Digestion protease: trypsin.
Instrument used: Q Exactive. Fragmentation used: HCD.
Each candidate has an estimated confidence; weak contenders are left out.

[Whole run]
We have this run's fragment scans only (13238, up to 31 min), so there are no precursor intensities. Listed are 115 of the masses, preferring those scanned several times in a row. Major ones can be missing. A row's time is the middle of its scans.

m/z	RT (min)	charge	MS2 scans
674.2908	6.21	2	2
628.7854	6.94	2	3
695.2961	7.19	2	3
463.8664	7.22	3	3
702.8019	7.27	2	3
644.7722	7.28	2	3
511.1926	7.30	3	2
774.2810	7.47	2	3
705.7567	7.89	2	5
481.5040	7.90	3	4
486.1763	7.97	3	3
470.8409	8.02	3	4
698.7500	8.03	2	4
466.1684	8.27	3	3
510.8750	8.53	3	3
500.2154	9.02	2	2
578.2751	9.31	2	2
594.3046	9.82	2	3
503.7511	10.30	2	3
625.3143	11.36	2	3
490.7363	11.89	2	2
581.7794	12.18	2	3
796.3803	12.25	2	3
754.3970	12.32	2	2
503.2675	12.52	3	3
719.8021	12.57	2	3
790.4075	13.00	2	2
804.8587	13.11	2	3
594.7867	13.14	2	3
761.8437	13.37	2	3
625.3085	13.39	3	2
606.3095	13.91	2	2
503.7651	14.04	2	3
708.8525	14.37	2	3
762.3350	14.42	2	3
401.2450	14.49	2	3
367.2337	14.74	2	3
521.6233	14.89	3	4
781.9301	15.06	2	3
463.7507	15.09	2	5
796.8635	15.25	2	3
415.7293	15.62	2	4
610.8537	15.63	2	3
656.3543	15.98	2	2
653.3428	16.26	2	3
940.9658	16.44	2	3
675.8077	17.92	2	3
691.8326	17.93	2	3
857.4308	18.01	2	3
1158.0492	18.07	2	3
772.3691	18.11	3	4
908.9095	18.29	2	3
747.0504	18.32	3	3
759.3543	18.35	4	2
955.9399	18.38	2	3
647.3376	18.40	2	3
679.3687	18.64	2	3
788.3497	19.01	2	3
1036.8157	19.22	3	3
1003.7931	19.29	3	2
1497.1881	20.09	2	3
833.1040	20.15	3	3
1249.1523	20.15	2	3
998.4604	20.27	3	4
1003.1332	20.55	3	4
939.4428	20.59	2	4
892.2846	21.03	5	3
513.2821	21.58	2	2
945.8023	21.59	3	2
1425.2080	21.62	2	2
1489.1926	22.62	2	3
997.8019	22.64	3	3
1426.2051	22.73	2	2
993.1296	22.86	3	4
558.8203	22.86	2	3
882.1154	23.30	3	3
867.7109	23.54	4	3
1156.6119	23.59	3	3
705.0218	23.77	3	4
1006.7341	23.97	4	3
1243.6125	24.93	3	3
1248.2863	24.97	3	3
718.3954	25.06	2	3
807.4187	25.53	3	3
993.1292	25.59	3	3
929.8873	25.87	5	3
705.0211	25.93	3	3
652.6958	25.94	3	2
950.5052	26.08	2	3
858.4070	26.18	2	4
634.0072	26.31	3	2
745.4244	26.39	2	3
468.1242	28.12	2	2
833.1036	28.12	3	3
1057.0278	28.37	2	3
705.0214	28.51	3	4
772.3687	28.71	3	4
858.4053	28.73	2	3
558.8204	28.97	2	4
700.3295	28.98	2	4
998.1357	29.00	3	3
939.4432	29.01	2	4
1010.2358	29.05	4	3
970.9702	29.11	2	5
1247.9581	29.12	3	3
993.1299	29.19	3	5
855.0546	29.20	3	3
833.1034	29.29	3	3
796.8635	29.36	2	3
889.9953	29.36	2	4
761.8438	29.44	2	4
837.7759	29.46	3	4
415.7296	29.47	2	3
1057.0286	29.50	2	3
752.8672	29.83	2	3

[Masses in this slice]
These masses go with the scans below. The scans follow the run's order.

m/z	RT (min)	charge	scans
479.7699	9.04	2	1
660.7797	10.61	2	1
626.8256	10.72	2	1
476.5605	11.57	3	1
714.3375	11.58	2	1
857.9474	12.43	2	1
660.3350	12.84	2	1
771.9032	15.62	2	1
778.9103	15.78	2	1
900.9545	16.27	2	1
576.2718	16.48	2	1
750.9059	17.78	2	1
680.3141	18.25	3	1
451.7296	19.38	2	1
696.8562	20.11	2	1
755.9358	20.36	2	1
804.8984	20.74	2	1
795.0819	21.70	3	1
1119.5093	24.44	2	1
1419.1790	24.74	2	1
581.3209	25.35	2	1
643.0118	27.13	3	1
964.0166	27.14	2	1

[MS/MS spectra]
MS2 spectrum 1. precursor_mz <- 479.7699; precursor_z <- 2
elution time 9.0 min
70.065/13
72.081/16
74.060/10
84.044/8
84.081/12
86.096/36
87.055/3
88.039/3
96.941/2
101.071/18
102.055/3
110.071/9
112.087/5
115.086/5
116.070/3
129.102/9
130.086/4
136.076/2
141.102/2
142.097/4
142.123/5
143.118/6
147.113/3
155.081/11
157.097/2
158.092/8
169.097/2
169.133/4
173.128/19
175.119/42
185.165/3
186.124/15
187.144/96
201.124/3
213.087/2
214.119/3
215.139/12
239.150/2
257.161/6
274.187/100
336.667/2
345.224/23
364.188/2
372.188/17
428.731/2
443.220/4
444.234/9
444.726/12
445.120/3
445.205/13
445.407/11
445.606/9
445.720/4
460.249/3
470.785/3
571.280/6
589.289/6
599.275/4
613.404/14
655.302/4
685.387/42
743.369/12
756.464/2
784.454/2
Matched peaks: nothing assigned
Peptide call: none found

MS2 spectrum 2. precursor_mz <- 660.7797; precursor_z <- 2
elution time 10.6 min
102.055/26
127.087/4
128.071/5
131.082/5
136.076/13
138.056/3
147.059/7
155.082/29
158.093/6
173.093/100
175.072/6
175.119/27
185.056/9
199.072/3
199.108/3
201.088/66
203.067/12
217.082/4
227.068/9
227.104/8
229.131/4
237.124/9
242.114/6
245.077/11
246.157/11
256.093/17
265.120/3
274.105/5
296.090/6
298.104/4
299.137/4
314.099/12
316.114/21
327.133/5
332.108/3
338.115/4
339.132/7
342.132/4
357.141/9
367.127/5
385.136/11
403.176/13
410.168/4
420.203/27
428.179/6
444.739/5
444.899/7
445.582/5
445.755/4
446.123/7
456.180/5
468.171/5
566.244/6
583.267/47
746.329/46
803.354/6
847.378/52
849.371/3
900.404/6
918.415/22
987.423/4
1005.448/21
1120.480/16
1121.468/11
Matched peaks:
  175.119 y1
  246.157 y2
  420.203 y3
  583.267 y4
  746.329 y5
  847.378 y6
  918.415 y7
  1005.448 y8
  1120.480 y9
  201.088 b2
  316.114 b3
  158.093 y1-NH3
  229.131 y2-NH3
  403.176 y3-NH3
  566.244 y4-NH3
  900.404 y7-H2O
  298.104 b3-H2O
  385.136 b4-H2O
  173.093 a2
  175.072 internal-DS-CO
  185.056 internal-DS-H2O
  203.067 internal-DS
  217.082 internal-ED-CO
  227.068 internal-ED-H2O
  237.124 internal-TY-CO
  245.077 internal-ED
  256.093 internal-DSA-H2O
  265.120 internal-TY
  274.105 internal-DSA
  299.137 internal-YY-CO
  314.099 internal-EDS-H2O
  327.133 internal-YY
  332.108 internal-EDS
  338.115 internal-YC[Propionamide]
  102.055 immonium E
  136.076 immonium Y
Peptide call: AEDSATYYC[Propionamide]AR - high

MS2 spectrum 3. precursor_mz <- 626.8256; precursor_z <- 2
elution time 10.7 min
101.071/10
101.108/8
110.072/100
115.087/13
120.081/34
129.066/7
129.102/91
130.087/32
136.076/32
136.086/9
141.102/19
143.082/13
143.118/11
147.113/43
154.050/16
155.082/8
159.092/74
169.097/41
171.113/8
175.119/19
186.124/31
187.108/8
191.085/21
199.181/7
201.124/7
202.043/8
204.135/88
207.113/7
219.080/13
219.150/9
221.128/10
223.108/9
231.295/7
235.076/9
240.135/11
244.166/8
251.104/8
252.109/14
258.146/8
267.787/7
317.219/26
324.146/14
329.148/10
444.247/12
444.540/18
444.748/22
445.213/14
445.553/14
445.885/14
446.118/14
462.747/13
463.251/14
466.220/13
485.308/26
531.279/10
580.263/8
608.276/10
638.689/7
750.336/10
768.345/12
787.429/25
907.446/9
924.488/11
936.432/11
Matched peaks:
  147.113 y1
  204.135 y2
  317.219 y3
  485.308 y5
  787.429 y8
  924.488 y9
  462.747 y9++
  143.082 b2
  466.220 b4
  580.263 b5
  768.345 b7
  936.432 b9
  129.102 y1-H2O
  130.087 y1-NH3
  186.124 y2-H2O
  187.108 y2-NH3
  750.336 b7-H2O
  115.087 a2
  141.102 internal-PA-CO
  143.118 internal-IG-CO
  169.097 internal-PA
  171.113 internal-IG
  252.109 internal-HN
  324.146 internal-WH
  101.108 immonium K
  110.072 immonium H
  159.092 immonium W
  463.251 y9++ M+1
Peptide call: AAWHNTSPAIGK - very high

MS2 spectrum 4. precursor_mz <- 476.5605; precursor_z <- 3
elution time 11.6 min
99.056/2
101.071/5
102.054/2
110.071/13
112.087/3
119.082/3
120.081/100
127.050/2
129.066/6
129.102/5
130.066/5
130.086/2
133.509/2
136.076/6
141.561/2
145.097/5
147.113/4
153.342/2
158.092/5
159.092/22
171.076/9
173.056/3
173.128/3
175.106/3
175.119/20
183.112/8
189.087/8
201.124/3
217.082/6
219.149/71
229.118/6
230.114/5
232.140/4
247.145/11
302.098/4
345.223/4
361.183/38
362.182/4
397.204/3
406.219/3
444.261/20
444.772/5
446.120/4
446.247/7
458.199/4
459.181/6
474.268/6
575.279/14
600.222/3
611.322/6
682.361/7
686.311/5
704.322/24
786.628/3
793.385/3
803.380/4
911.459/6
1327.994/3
Matched peaks:
  175.119 y1
  232.140 y2
  345.223 y3
  474.268 y4
  611.322 y5
  682.361 y6
  911.459 y8
  217.082 b2
  158.092 y1-NH3
  793.385 y7-NH3
  397.204 y7-NH3++
  189.087 a2
  101.071 immonium Q
  102.054 immonium E
  110.071 immonium H
  112.087 immonium R-NH3
  159.092 immonium W
Peptide call: TDGGWTQAHEIGR - very high

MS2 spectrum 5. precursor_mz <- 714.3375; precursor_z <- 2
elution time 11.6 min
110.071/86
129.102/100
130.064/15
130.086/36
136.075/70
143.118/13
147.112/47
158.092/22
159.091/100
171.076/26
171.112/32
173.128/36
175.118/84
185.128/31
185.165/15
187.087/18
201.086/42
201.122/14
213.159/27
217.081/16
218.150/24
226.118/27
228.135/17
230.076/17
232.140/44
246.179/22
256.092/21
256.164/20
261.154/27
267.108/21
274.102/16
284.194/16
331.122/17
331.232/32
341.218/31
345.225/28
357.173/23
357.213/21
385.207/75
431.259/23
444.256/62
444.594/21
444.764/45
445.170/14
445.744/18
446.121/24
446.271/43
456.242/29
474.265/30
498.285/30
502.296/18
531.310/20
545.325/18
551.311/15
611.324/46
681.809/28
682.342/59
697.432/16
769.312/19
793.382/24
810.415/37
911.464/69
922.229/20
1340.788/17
Same neutral mass as scan 4, in a different charge state and at about the same time. The peaks in common include scan 4's b2, y1, y2, y3, y4, y5 and y8.
Matched peaks:
  175.118 y1
  232.140 y2
  345.225 y3
  474.265 y4
  611.324 y5
  810.415 y7
  911.464 y8
  456.242 y8++
  217.081 b2
  274.102 b3
  331.122 b4
  158.092 y1-NH3
  793.382 y7-NH3
  256.092 b3-H2O
  230.076 internal-DGG
  110.071 immonium H
  159.091 immonium W
Peptide call: TDGGWTQAHEIGR - very high

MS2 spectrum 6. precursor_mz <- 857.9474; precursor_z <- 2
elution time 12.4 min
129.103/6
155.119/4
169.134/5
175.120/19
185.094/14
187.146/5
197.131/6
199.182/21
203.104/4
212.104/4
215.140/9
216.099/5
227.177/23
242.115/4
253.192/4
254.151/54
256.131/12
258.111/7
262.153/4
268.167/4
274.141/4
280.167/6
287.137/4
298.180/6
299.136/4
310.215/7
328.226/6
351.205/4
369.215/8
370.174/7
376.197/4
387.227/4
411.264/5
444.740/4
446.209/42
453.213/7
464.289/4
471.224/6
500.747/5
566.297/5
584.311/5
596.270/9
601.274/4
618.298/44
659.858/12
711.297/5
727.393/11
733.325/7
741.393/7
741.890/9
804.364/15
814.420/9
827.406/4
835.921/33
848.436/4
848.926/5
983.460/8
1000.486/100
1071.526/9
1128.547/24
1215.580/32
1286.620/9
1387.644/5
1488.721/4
Matched peaks:
  175.120 y1
  262.153 y2
  376.197 y3
  618.298 y5
  733.325 y6
  804.364 y7
  1000.486 y9
  500.747 y9++
  1071.526 y10
  1128.547 y11
  1215.580 y12
  1286.620 y13
  1488.721 y15
  227.177 b2
  328.226 b3
  601.274 y5-NH3
  983.460 y9-NH3
  310.215 b3-H2O
  411.264 b4-H2O
  199.182 a2
  169.134 internal-PV-CO
  185.094 internal-TT-H2O
  187.146 internal-LT-CO
  197.131 internal-PV
  203.104 internal-TT
  215.140 internal-LT
  216.099 internal-ASG
  256.131 internal-TTA-H2O
  268.167 internal-APV
  274.141 internal-TTA
  287.137 internal-ASGA
  387.227 internal-LTTA
Peptide call: ILTTASGAPVADNQNSR - high

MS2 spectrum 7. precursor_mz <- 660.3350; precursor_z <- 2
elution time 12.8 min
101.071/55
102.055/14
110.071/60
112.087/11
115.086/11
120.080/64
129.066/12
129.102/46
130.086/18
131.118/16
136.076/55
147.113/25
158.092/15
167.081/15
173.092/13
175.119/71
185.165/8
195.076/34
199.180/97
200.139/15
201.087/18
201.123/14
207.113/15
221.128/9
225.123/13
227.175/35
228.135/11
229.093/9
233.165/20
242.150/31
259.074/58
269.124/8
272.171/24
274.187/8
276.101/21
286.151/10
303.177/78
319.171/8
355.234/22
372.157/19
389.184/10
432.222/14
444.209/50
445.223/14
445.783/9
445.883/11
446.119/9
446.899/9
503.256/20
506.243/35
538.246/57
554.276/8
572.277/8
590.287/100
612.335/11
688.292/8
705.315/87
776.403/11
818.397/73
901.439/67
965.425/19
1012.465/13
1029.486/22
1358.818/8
Matched peaks:
  175.119 y1
  303.177 y2
  432.222 y3
  503.256 y4
  590.287 y5
  705.315 y6
  818.397 y7
  227.175 b2
  355.234 b3
  158.092 y1-NH3
  286.151 y2-NH3
  572.277 y5-H2O
  688.292 y6-NH3
  901.439 y8-CH4SO
  538.246 y9-H2O++
  199.180 a2
  173.092 internal-AE-CO
  201.087 internal-AE
  242.150 internal-LQ
  276.101 internal-QM[Oxidation]
  389.184 internal-LQM[Oxidation]
  101.071 immonium Q
  102.055 immonium E
  112.087 immonium R-NH3
Peptide call: ILQM[Oxidation]LDSAEQR - very high

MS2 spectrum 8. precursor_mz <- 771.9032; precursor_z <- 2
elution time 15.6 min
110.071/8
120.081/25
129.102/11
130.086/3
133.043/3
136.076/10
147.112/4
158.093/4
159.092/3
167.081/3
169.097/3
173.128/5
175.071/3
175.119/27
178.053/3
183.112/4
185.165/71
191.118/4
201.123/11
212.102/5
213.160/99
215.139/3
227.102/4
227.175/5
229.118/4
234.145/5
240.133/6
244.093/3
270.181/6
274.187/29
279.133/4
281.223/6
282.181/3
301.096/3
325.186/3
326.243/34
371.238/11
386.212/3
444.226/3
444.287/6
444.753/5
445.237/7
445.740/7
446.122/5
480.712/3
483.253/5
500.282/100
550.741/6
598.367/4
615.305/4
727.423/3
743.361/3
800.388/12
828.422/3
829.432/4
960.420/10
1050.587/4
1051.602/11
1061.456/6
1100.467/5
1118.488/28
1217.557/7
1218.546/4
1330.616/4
Matched peaks:
  175.119 y1
  274.187 y2
  500.282 y4
  615.305 y5
  743.361 y6
  800.388 y7
  960.420 y8
  480.712 y8++
  1118.488 y10
  1217.557 y11
  213.160 b2
  326.243 b3
  158.093 y1-NH3
  483.253 y4-NH3
  550.741 y10-H2O++
  185.165 a2
  201.123 internal-EV-CO
  227.102 internal-PE
  227.175 internal-IL
  229.118 internal-EV
  244.093 internal-QD
  270.181 internal-LVG
  133.043 immonium C(cam)
Peptide call: VILVGTC[Carbamidomethyl]GQDPEVR - very high

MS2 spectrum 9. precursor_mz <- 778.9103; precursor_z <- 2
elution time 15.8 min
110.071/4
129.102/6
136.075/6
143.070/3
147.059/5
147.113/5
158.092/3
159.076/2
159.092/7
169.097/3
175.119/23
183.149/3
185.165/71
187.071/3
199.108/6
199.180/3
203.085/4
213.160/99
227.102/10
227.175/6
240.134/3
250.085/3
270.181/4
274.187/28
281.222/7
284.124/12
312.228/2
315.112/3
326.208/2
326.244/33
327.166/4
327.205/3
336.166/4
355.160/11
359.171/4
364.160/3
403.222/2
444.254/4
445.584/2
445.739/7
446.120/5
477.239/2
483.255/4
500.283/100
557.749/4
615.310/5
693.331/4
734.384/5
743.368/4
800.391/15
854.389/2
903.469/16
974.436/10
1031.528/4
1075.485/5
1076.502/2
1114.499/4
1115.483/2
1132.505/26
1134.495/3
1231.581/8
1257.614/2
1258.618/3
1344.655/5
Compared with scan 8, this peptide measures about 14.01 Da heavier. Shared peaks include that scan's b2, b3, y1, y2, y4, y5, y6 and y7. Shifted by that mass: scan 8's y8 to 974.436, y10 to 1132.505, y11 to 1231.581.
Matched peaks:
  175.119 y1
  274.187 y2
  500.283 y4
  615.310 y5
  743.368 y6
  800.391 y7
  974.436 y8
  1075.485 y9
  1132.505 y10
  1231.581 y11
  1344.655 y12
  213.160 b2
  326.244 b3
  158.092 y1-NH3
  483.255 y4-NH3
  1114.499 y10-H2O
  1115.483 y10-NH3
  557.749 y10-H2O++
  185.165 a2
  159.076 internal-GT
  199.108 internal-PE-CO
  199.180 internal-IL-CO
  227.102 internal-PE
  227.175 internal-IL
  270.181 internal-LVG
Peptide call: VILVGTC[Propionamide]GQDPEVR - high

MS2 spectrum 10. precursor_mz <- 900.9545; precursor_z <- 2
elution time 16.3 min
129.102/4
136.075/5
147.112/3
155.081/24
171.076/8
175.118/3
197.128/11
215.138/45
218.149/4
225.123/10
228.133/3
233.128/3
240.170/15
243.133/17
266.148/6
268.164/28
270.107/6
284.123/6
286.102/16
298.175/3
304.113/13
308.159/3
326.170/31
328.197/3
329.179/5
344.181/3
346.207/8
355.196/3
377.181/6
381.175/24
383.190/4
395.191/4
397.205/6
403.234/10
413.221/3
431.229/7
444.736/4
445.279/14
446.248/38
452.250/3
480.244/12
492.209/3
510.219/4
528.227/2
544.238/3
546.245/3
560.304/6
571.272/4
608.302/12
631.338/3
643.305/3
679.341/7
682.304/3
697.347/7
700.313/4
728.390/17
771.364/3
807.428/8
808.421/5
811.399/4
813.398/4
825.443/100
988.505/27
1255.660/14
Matched peaks: nothing assigned
Peptide call: no confident match

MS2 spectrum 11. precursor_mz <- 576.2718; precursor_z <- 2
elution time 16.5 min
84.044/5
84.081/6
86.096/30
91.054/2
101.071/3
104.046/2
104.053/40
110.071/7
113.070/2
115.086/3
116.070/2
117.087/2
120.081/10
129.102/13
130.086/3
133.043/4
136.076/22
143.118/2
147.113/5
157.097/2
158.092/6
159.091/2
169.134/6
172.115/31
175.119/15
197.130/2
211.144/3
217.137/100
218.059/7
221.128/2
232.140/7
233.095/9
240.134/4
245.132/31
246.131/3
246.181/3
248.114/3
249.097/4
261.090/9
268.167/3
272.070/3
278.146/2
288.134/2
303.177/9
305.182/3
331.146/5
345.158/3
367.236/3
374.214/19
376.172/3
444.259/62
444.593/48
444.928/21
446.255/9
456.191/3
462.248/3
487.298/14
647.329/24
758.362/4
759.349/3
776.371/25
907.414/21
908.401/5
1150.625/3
Matched peaks:
  175.119 y1
  232.140 y2
  303.177 y3
  374.214 y4
  487.298 y5
  647.329 y6
  776.371 y7
  907.414 y8
  245.132 b2
  376.172 b3
  158.092 y1-NH3
  758.362 y7-H2O
  759.349 y7-NH3
  217.137 a2
  233.095 internal-ME-CO
  261.090 internal-ME
  345.158 internal-C[Carbamidomethyl]LA
  84.044 immonium E-H2O
  86.096 immonium L/I
  104.053 immonium M
  133.043 immonium C(cam)
Peptide call: MLMEC[Carbamidomethyl]LAAGR - very high

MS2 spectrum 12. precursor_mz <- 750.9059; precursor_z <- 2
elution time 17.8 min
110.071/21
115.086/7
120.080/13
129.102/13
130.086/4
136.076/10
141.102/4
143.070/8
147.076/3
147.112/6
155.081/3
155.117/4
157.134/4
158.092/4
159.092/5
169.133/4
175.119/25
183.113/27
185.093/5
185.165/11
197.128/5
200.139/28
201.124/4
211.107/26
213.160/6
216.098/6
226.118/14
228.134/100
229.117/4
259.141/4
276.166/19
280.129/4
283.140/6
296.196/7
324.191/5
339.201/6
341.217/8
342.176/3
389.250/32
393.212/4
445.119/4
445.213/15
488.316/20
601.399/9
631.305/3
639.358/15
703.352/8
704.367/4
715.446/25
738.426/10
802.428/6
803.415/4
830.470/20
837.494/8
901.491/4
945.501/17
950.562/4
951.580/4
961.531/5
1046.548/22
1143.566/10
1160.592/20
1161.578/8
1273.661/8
Matched peaks:
  175.119 y1
  276.166 y2
  389.250 y3
  488.316 y4
  601.399 y5
  715.446 y6
  830.470 y7
  945.501 y8
  1046.548 y9
  1160.592 y10
  1273.661 y11
  228.134 b2
  341.217 b3
  158.092 y1-NH3
  259.141 y2-NH3
  1143.566 y10-NH3
  211.107 b2-NH3
  324.191 b3-NH3
  200.139 a2
  185.165 internal-LV-CO
  213.160 internal-LV
  216.098 internal-NT
  342.176 internal-NLN
Peptide call: LNLNTDDNLVITR - very high

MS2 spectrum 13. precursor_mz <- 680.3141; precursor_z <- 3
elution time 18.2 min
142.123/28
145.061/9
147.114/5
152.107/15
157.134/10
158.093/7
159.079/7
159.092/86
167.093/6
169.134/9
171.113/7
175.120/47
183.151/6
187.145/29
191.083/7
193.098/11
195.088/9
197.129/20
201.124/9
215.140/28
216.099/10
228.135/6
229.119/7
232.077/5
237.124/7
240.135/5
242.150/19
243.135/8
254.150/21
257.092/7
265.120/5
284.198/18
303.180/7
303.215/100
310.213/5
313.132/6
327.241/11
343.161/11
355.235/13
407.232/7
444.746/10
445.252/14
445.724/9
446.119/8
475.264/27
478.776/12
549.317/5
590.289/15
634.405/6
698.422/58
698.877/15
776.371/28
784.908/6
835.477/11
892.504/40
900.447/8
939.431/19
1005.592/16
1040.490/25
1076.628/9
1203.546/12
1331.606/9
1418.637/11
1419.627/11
Matched peaks:
  175.120 y1
  303.215 y2
  475.264 y4
  590.289 y5
  776.371 y6
  939.431 y7
  1040.490 y8
  1203.546 y9
  1331.606 y11
  1418.637 y12
  215.140 b2
  158.093 y1-NH3
  197.129 b2-H2O
  254.150 b3-H2O
  187.145 a2
  145.061 internal-SG
  159.079 internal-TG
  216.099 internal-SGA
  237.124 internal-YT-CO
  265.120 internal-YT
  159.092 immonium W
Peptide call: LTGYWSGAYTYWDGDKR - very high

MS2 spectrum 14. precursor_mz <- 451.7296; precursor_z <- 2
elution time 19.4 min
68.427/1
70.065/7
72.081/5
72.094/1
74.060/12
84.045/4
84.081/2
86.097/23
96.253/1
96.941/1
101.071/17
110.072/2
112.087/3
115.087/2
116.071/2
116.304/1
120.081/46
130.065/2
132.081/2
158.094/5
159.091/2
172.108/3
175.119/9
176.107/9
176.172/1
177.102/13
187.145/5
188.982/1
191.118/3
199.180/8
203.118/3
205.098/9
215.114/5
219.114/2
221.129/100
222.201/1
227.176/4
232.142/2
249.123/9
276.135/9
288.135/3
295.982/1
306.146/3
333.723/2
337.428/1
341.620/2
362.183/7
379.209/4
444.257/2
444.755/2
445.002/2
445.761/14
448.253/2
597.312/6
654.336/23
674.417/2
Matched peaks:
  175.119 y1
  232.142 y2
  379.209 y3
  597.312 y5
  654.336 y6
  249.123 b2
  306.146 b3
  158.094 y1-NH3
  215.114 y2-NH3
  362.183 y3-NH3
  288.135 b3-H2O
  74.060 a1
  221.129 a2
  177.102 internal-FG-CO
  191.118 internal-FA-CO
  205.098 internal-FG
  219.114 internal-FA
  276.135 internal-GFA
  112.087 immonium R-NH3
  120.081 immonium F
Peptide call: TFGFAFGR - very high

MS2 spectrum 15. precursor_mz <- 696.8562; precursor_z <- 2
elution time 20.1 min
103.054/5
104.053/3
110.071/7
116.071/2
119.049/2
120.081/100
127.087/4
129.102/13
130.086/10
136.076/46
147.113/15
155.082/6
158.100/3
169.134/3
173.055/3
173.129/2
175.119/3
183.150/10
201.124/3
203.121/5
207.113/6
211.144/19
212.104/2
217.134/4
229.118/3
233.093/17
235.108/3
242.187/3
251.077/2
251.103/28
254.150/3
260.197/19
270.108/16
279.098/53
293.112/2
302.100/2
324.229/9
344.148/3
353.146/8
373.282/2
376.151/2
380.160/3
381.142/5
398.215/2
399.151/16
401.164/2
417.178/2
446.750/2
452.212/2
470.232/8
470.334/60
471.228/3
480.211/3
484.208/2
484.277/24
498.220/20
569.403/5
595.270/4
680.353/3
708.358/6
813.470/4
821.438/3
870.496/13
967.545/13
Matched peaks:
  147.113 y1
  260.197 y2
  373.282 y3
  470.334 y4
  813.470 y7
  870.496 y8
  967.545 y9
  484.277 y9++
  279.098 b2
  129.102 y1-H2O
  130.086 y1-NH3
  242.187 y2-H2O
  251.103 a2
  127.087 internal-PG-CO
  155.082 internal-PG
  173.055 internal-GD
  183.150 internal-IP-CO
  201.124 internal-DI-CO
  211.144 internal-IP
  229.118 internal-DI
  270.108 internal-PGD
  324.229 internal-IPI
  344.148 internal-DDI
  401.164 internal-GDDI
  417.178 internal-DFPG
  498.220 internal-PGDDI
  595.270 internal-PGDDIP
  120.081 immonium F
  136.076 immonium Y
Peptide call: YDFPGDDIPIIK - very high

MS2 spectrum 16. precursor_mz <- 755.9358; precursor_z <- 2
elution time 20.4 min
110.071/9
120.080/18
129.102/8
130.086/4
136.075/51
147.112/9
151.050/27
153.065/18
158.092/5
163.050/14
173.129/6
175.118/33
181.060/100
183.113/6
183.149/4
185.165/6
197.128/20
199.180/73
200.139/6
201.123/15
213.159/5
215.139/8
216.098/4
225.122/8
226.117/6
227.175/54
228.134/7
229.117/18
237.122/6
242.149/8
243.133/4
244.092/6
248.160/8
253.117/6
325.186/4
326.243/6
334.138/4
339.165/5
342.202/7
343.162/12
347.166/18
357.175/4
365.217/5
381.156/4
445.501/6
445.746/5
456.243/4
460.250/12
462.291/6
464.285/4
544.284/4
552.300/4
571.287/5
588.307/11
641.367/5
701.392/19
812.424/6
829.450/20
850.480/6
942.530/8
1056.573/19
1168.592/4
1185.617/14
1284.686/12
Matched peaks:
  175.118 y1
  347.166 y3
  460.250 y4
  588.307 y5
  701.392 y6
  829.450 y7
  942.530 y8
  1056.573 y9
  1185.617 y10
  1284.686 y11
  227.175 b2
  326.243 b3
  158.092 y1-NH3
  571.287 y5-NH3
  812.424 y7-NH3
  1168.592 y10-NH3
  552.300 b5-NH3
  199.180 a2
  339.165 internal-ENL-H2O
  342.202 internal-IVE
  343.162 internal-VEN
  357.175 internal-ENL
  456.243 internal-IVEN
Peptide call: LIVENLQLQIGDR - very high

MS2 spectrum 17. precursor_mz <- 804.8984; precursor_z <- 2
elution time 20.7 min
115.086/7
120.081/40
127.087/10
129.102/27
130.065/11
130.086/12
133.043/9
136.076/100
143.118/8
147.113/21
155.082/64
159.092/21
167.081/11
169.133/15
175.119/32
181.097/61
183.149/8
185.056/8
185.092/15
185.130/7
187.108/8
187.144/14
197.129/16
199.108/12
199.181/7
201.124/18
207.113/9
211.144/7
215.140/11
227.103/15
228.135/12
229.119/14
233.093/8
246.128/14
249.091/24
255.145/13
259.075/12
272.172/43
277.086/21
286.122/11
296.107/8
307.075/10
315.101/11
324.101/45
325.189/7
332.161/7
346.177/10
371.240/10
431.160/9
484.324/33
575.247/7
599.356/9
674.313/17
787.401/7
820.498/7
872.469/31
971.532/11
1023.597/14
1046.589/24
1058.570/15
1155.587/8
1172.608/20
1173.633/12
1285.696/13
Matched peaks:
  175.119 y1
  272.172 y2
  371.240 y3
  484.324 y4
  599.356 y5
  872.469 y7
  971.532 y8
  1058.570 y9
  1172.608 y10
  1285.696 y11
  324.101 b2
  255.145 y2-NH3
  1155.587 y10-NH3
  296.107 a2
  133.043 immonium C(cam)
  136.076 immonium Y
Peptide call: YC[Carbamidomethyl]INSVC[Carbamidomethyl]LDLVPR - very high

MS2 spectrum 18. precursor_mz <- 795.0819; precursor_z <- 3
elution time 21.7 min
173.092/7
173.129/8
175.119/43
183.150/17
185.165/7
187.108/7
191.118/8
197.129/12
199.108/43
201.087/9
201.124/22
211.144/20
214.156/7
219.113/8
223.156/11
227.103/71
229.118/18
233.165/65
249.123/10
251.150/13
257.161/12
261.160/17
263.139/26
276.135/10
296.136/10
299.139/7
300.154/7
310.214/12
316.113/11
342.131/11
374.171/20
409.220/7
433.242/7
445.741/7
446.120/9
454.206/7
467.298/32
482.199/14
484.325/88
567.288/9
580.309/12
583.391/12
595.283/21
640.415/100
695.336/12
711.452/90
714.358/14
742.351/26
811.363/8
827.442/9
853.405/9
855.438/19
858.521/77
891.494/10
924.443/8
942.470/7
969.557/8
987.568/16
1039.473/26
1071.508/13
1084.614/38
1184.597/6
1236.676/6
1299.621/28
Matched peaks:
  175.119 y1
  484.325 y4
  583.391 y5
  640.415 y6
  711.452 y7
  858.521 y8
  987.568 y9
  1084.614 y10
  261.160 b2
  742.351 b7
  855.438 b8
  942.470 b9
  1071.508 b10
  1184.597 b11
  1299.621 b12
  257.161 y2-NH3
  467.298 y4-NH3
  969.557 y9-H2O
  233.165 a2
  714.358 a7
  827.442 a8
  173.129 internal-IS-CO
  183.150 internal-PI-CO
  191.118 internal-FA-CO
  197.129 internal-VP
  199.108 internal-PE-CO
  201.124 internal-IS
  211.144 internal-PI
  219.113 internal-FA
  223.156 internal-HI-CO
  227.103 internal-PE
  229.118 internal-LD
  251.150 internal-HI
  276.135 internal-FAG
  296.136 internal-SAH
  300.154 internal-IGE
  310.214 internal-VPI
  342.131 internal-DPE
  374.171 internal-PEF
  409.220 internal-SAHI
Peptide call: FIGESAHISELDPEFAGVPIVR - very high

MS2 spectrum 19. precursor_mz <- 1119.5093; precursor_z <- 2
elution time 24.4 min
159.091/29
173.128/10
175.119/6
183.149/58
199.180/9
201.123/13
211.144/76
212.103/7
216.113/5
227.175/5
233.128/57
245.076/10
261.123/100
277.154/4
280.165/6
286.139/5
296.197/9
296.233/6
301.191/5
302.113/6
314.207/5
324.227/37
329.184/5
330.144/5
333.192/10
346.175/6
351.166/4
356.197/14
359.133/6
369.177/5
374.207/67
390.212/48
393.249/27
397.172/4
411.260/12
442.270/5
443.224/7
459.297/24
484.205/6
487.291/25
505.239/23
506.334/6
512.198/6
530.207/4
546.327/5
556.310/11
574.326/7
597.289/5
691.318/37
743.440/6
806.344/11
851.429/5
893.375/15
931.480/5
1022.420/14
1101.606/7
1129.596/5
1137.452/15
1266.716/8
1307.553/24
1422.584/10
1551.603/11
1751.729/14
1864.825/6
Matched peaks:
  333.192 y2
  390.212 y3
  505.239 y4
  691.318 y5
  806.344 y6
  893.375 y7
  1022.420 y8
  1137.452 y9
  1307.553 y11
  1422.584 y12
  1551.603 y13
  1751.729 y15
  1864.825 y16
  261.123 b2
  374.207 b3
  487.291 b4
  574.326 b5
  931.480 b8
  356.197 b3-H2O
  556.310 b5-H2O
  233.128 a2
  459.297 a4
  546.327 a5
  173.128 internal-IS-CO
  183.149 internal-PI-CO
  199.180 internal-II-CO
  201.123 internal-IS
  211.144 internal-PI
  227.175 internal-II
  245.076 internal-ED
  286.139 internal-DGL
  296.197 internal-IIS-H2O
  302.113 internal-DW
  314.207 internal-IIS
  324.227 internal-PII
  359.133 internal-WDG
  411.260 internal-PIIS
  159.091 immonium W
Peptide call: YPIISIEDGLDESDWDGWK - high

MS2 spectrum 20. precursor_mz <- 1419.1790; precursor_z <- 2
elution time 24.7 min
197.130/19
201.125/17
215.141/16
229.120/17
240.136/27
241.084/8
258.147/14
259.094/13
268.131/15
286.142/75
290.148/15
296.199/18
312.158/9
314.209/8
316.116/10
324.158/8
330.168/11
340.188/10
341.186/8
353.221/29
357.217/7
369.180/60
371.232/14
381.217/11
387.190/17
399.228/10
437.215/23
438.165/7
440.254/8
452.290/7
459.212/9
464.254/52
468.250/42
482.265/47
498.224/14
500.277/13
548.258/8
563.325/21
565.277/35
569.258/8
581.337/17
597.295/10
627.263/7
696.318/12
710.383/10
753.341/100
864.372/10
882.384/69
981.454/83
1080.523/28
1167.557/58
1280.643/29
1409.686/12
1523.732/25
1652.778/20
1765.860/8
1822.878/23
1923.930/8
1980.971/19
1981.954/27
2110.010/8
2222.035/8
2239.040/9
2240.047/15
Matched peaks:
  290.148 y2
  437.215 y3
  565.277 y4
  696.318 y5
  753.341 y6
  882.384 y7
  981.454 y8
  1080.523 y9
  1167.557 y10
  1280.643 y11
  1409.686 y12
  1523.732 y13
  1652.778 y14
  1765.860 y15
  1822.878 y16
  1923.930 y17
  2110.010 y19
  2239.040 y20
  286.142 b3
  399.228 b4
  500.277 b5
  864.372 y7-H2O
  268.131 b3-H2O
  381.217 b4-H2O
  482.265 b5-H2O
  581.337 b6-H2O
  710.383 b7-H2O
  258.147 a3
  371.232 a4
  197.130 internal-IT-H2O
  201.125 internal-TV
  215.141 internal-IT
  229.120 internal-VE
  241.084 internal-EE-H2O
  259.094 internal-EE
  296.199 internal-VIT-H2O
  312.158 internal-TVE-H2O
  314.209 internal-VIT
  316.116 internal-EEG
  330.168 internal-TVE
  459.212 internal-TVEE
  2240.047 y20 M+1
Peptide call: EGVITVEEGTGLENELSVVEGMQFDR - very high

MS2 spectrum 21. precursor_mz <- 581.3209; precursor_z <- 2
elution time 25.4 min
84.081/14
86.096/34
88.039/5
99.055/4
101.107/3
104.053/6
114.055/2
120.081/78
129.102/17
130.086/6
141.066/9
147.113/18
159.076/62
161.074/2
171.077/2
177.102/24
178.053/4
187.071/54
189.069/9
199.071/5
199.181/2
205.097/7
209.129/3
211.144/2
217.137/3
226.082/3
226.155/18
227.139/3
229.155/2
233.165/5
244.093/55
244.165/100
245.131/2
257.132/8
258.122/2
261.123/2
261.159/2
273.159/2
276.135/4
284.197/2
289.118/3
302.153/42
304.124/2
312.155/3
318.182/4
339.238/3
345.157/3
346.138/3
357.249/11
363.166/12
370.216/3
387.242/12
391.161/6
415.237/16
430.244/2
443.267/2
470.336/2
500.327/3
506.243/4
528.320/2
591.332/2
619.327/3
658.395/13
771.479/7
Matched peaks:
  147.113 y1
  244.165 y2
  357.249 y3
  470.336 y4
  658.395 y6
  771.479 y7
  187.071 b2
  244.093 b3
  391.161 b4
  129.102 y1-H2O
  130.086 y1-NH3
  226.155 y2-H2O
  227.139 y2-NH3
  339.238 y3-H2O
  226.082 b3-H2O
  88.039 a1
  159.076 a2
  363.166 a4
  161.074 internal-GM-CO
  177.102 internal-GF-CO
  189.069 internal-GM
  205.097 internal-GF
  211.144 internal-IP
  217.137 internal-MI-CO
  233.165 internal-FL-CO
  245.131 internal-MI
  261.159 internal-FL
  276.135 internal-AGF
  302.153 internal-LGM
  318.182 internal-GFL
  415.237 internal-LGMI
  84.081 immonium K-NH3
  86.096 immonium L/I
  101.107 immonium K
  104.053 immonium M
  120.081 immonium F
Peptide call: DAGFLGMIIPK - very high

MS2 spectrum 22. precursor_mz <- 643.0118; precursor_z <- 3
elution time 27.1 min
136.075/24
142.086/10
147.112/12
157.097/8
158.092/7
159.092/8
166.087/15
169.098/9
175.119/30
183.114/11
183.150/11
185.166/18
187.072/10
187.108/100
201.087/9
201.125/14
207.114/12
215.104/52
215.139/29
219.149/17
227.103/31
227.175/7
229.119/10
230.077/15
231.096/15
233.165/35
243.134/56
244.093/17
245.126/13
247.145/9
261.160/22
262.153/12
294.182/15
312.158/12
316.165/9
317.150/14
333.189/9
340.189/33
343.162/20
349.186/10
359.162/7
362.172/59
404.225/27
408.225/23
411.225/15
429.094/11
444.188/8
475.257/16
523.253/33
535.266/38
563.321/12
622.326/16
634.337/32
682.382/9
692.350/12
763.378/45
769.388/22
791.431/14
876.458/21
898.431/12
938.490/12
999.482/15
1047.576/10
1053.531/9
Matched peaks:
  175.119 y1
  262.153 y2
  333.189 y3
  404.225 y4
  535.266 y5
  634.337 y6
  763.378 y7
  876.458 y8
  243.134 b2
  938.490 b9
  158.092 y1-NH3
  245.126 y2-NH3
  316.165 y3-NH3
  215.139 a2
  340.189 internal-PEI
  411.225 internal-PEIA
Peptide call: IEVPEIAEGLIEVMAASR - very high

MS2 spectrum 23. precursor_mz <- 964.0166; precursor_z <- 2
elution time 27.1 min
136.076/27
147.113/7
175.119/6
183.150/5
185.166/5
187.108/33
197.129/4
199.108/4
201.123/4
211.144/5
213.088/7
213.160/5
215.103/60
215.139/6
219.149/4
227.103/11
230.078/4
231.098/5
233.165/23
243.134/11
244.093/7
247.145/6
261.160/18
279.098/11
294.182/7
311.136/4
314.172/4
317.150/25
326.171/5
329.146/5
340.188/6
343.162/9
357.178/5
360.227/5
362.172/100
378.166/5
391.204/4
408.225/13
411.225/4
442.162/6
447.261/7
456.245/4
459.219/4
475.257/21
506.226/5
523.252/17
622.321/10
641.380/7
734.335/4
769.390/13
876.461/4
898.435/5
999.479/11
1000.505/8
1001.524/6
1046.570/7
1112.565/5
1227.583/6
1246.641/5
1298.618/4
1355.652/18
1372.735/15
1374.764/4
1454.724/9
Same neutral mass as scan 22, in a different charge state and at about the same time. The peaks in common include that scan's b2, y1 and y8.
Matched peaks:
  175.119 y1
  876.461 y8
  1046.570 y10
  1246.641 y12
  243.134 b2
  1374.764 b13-H2O
  215.139 a2
Peptide call: IEVPEIAEGLIEVMAASR - high

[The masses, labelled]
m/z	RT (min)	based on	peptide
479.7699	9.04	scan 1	no label
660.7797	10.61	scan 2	AEDSATYYC[Propionamide]AR
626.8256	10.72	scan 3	AAWHNTSPAIGK
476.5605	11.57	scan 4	TDGGWTQAHEIGR
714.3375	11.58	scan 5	TDGGWTQAHEIGR
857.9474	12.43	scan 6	ILTTASGAPVADNQNSR
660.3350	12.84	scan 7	ILQM[Oxidation]LDSAEQR
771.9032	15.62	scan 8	VILVGTC[Carbamidomethyl]GQDPEVR
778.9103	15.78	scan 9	VILVGTC[Propionamide]GQDPEVR
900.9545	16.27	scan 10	no label
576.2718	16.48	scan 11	MLMEC[Carbamidomethyl]LAAGR
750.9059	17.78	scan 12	LNLNTDDNLVITR
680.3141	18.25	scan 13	LTGYWSGAYTYWDGDKR
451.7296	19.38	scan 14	TFGFAFGR
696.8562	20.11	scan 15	YDFPGDDIPIIK
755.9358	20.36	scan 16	LIVENLQLQIGDR
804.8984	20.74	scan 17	YC[Carbamidomethyl]INSVC[Carbamidomethyl]LDLVPR
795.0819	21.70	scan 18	FIGESAHISELDPEFAGVPIVR
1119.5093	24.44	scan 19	YPIISIEDGLDESDWDGWK
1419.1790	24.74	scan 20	EGVITVEEGTGLENELSVVEGMQFDR
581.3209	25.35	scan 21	DAGFLGMIIPK
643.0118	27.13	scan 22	IEVPEIAEGLIEVMAASR
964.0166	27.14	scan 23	IEVPEIAEGLIEVMAASR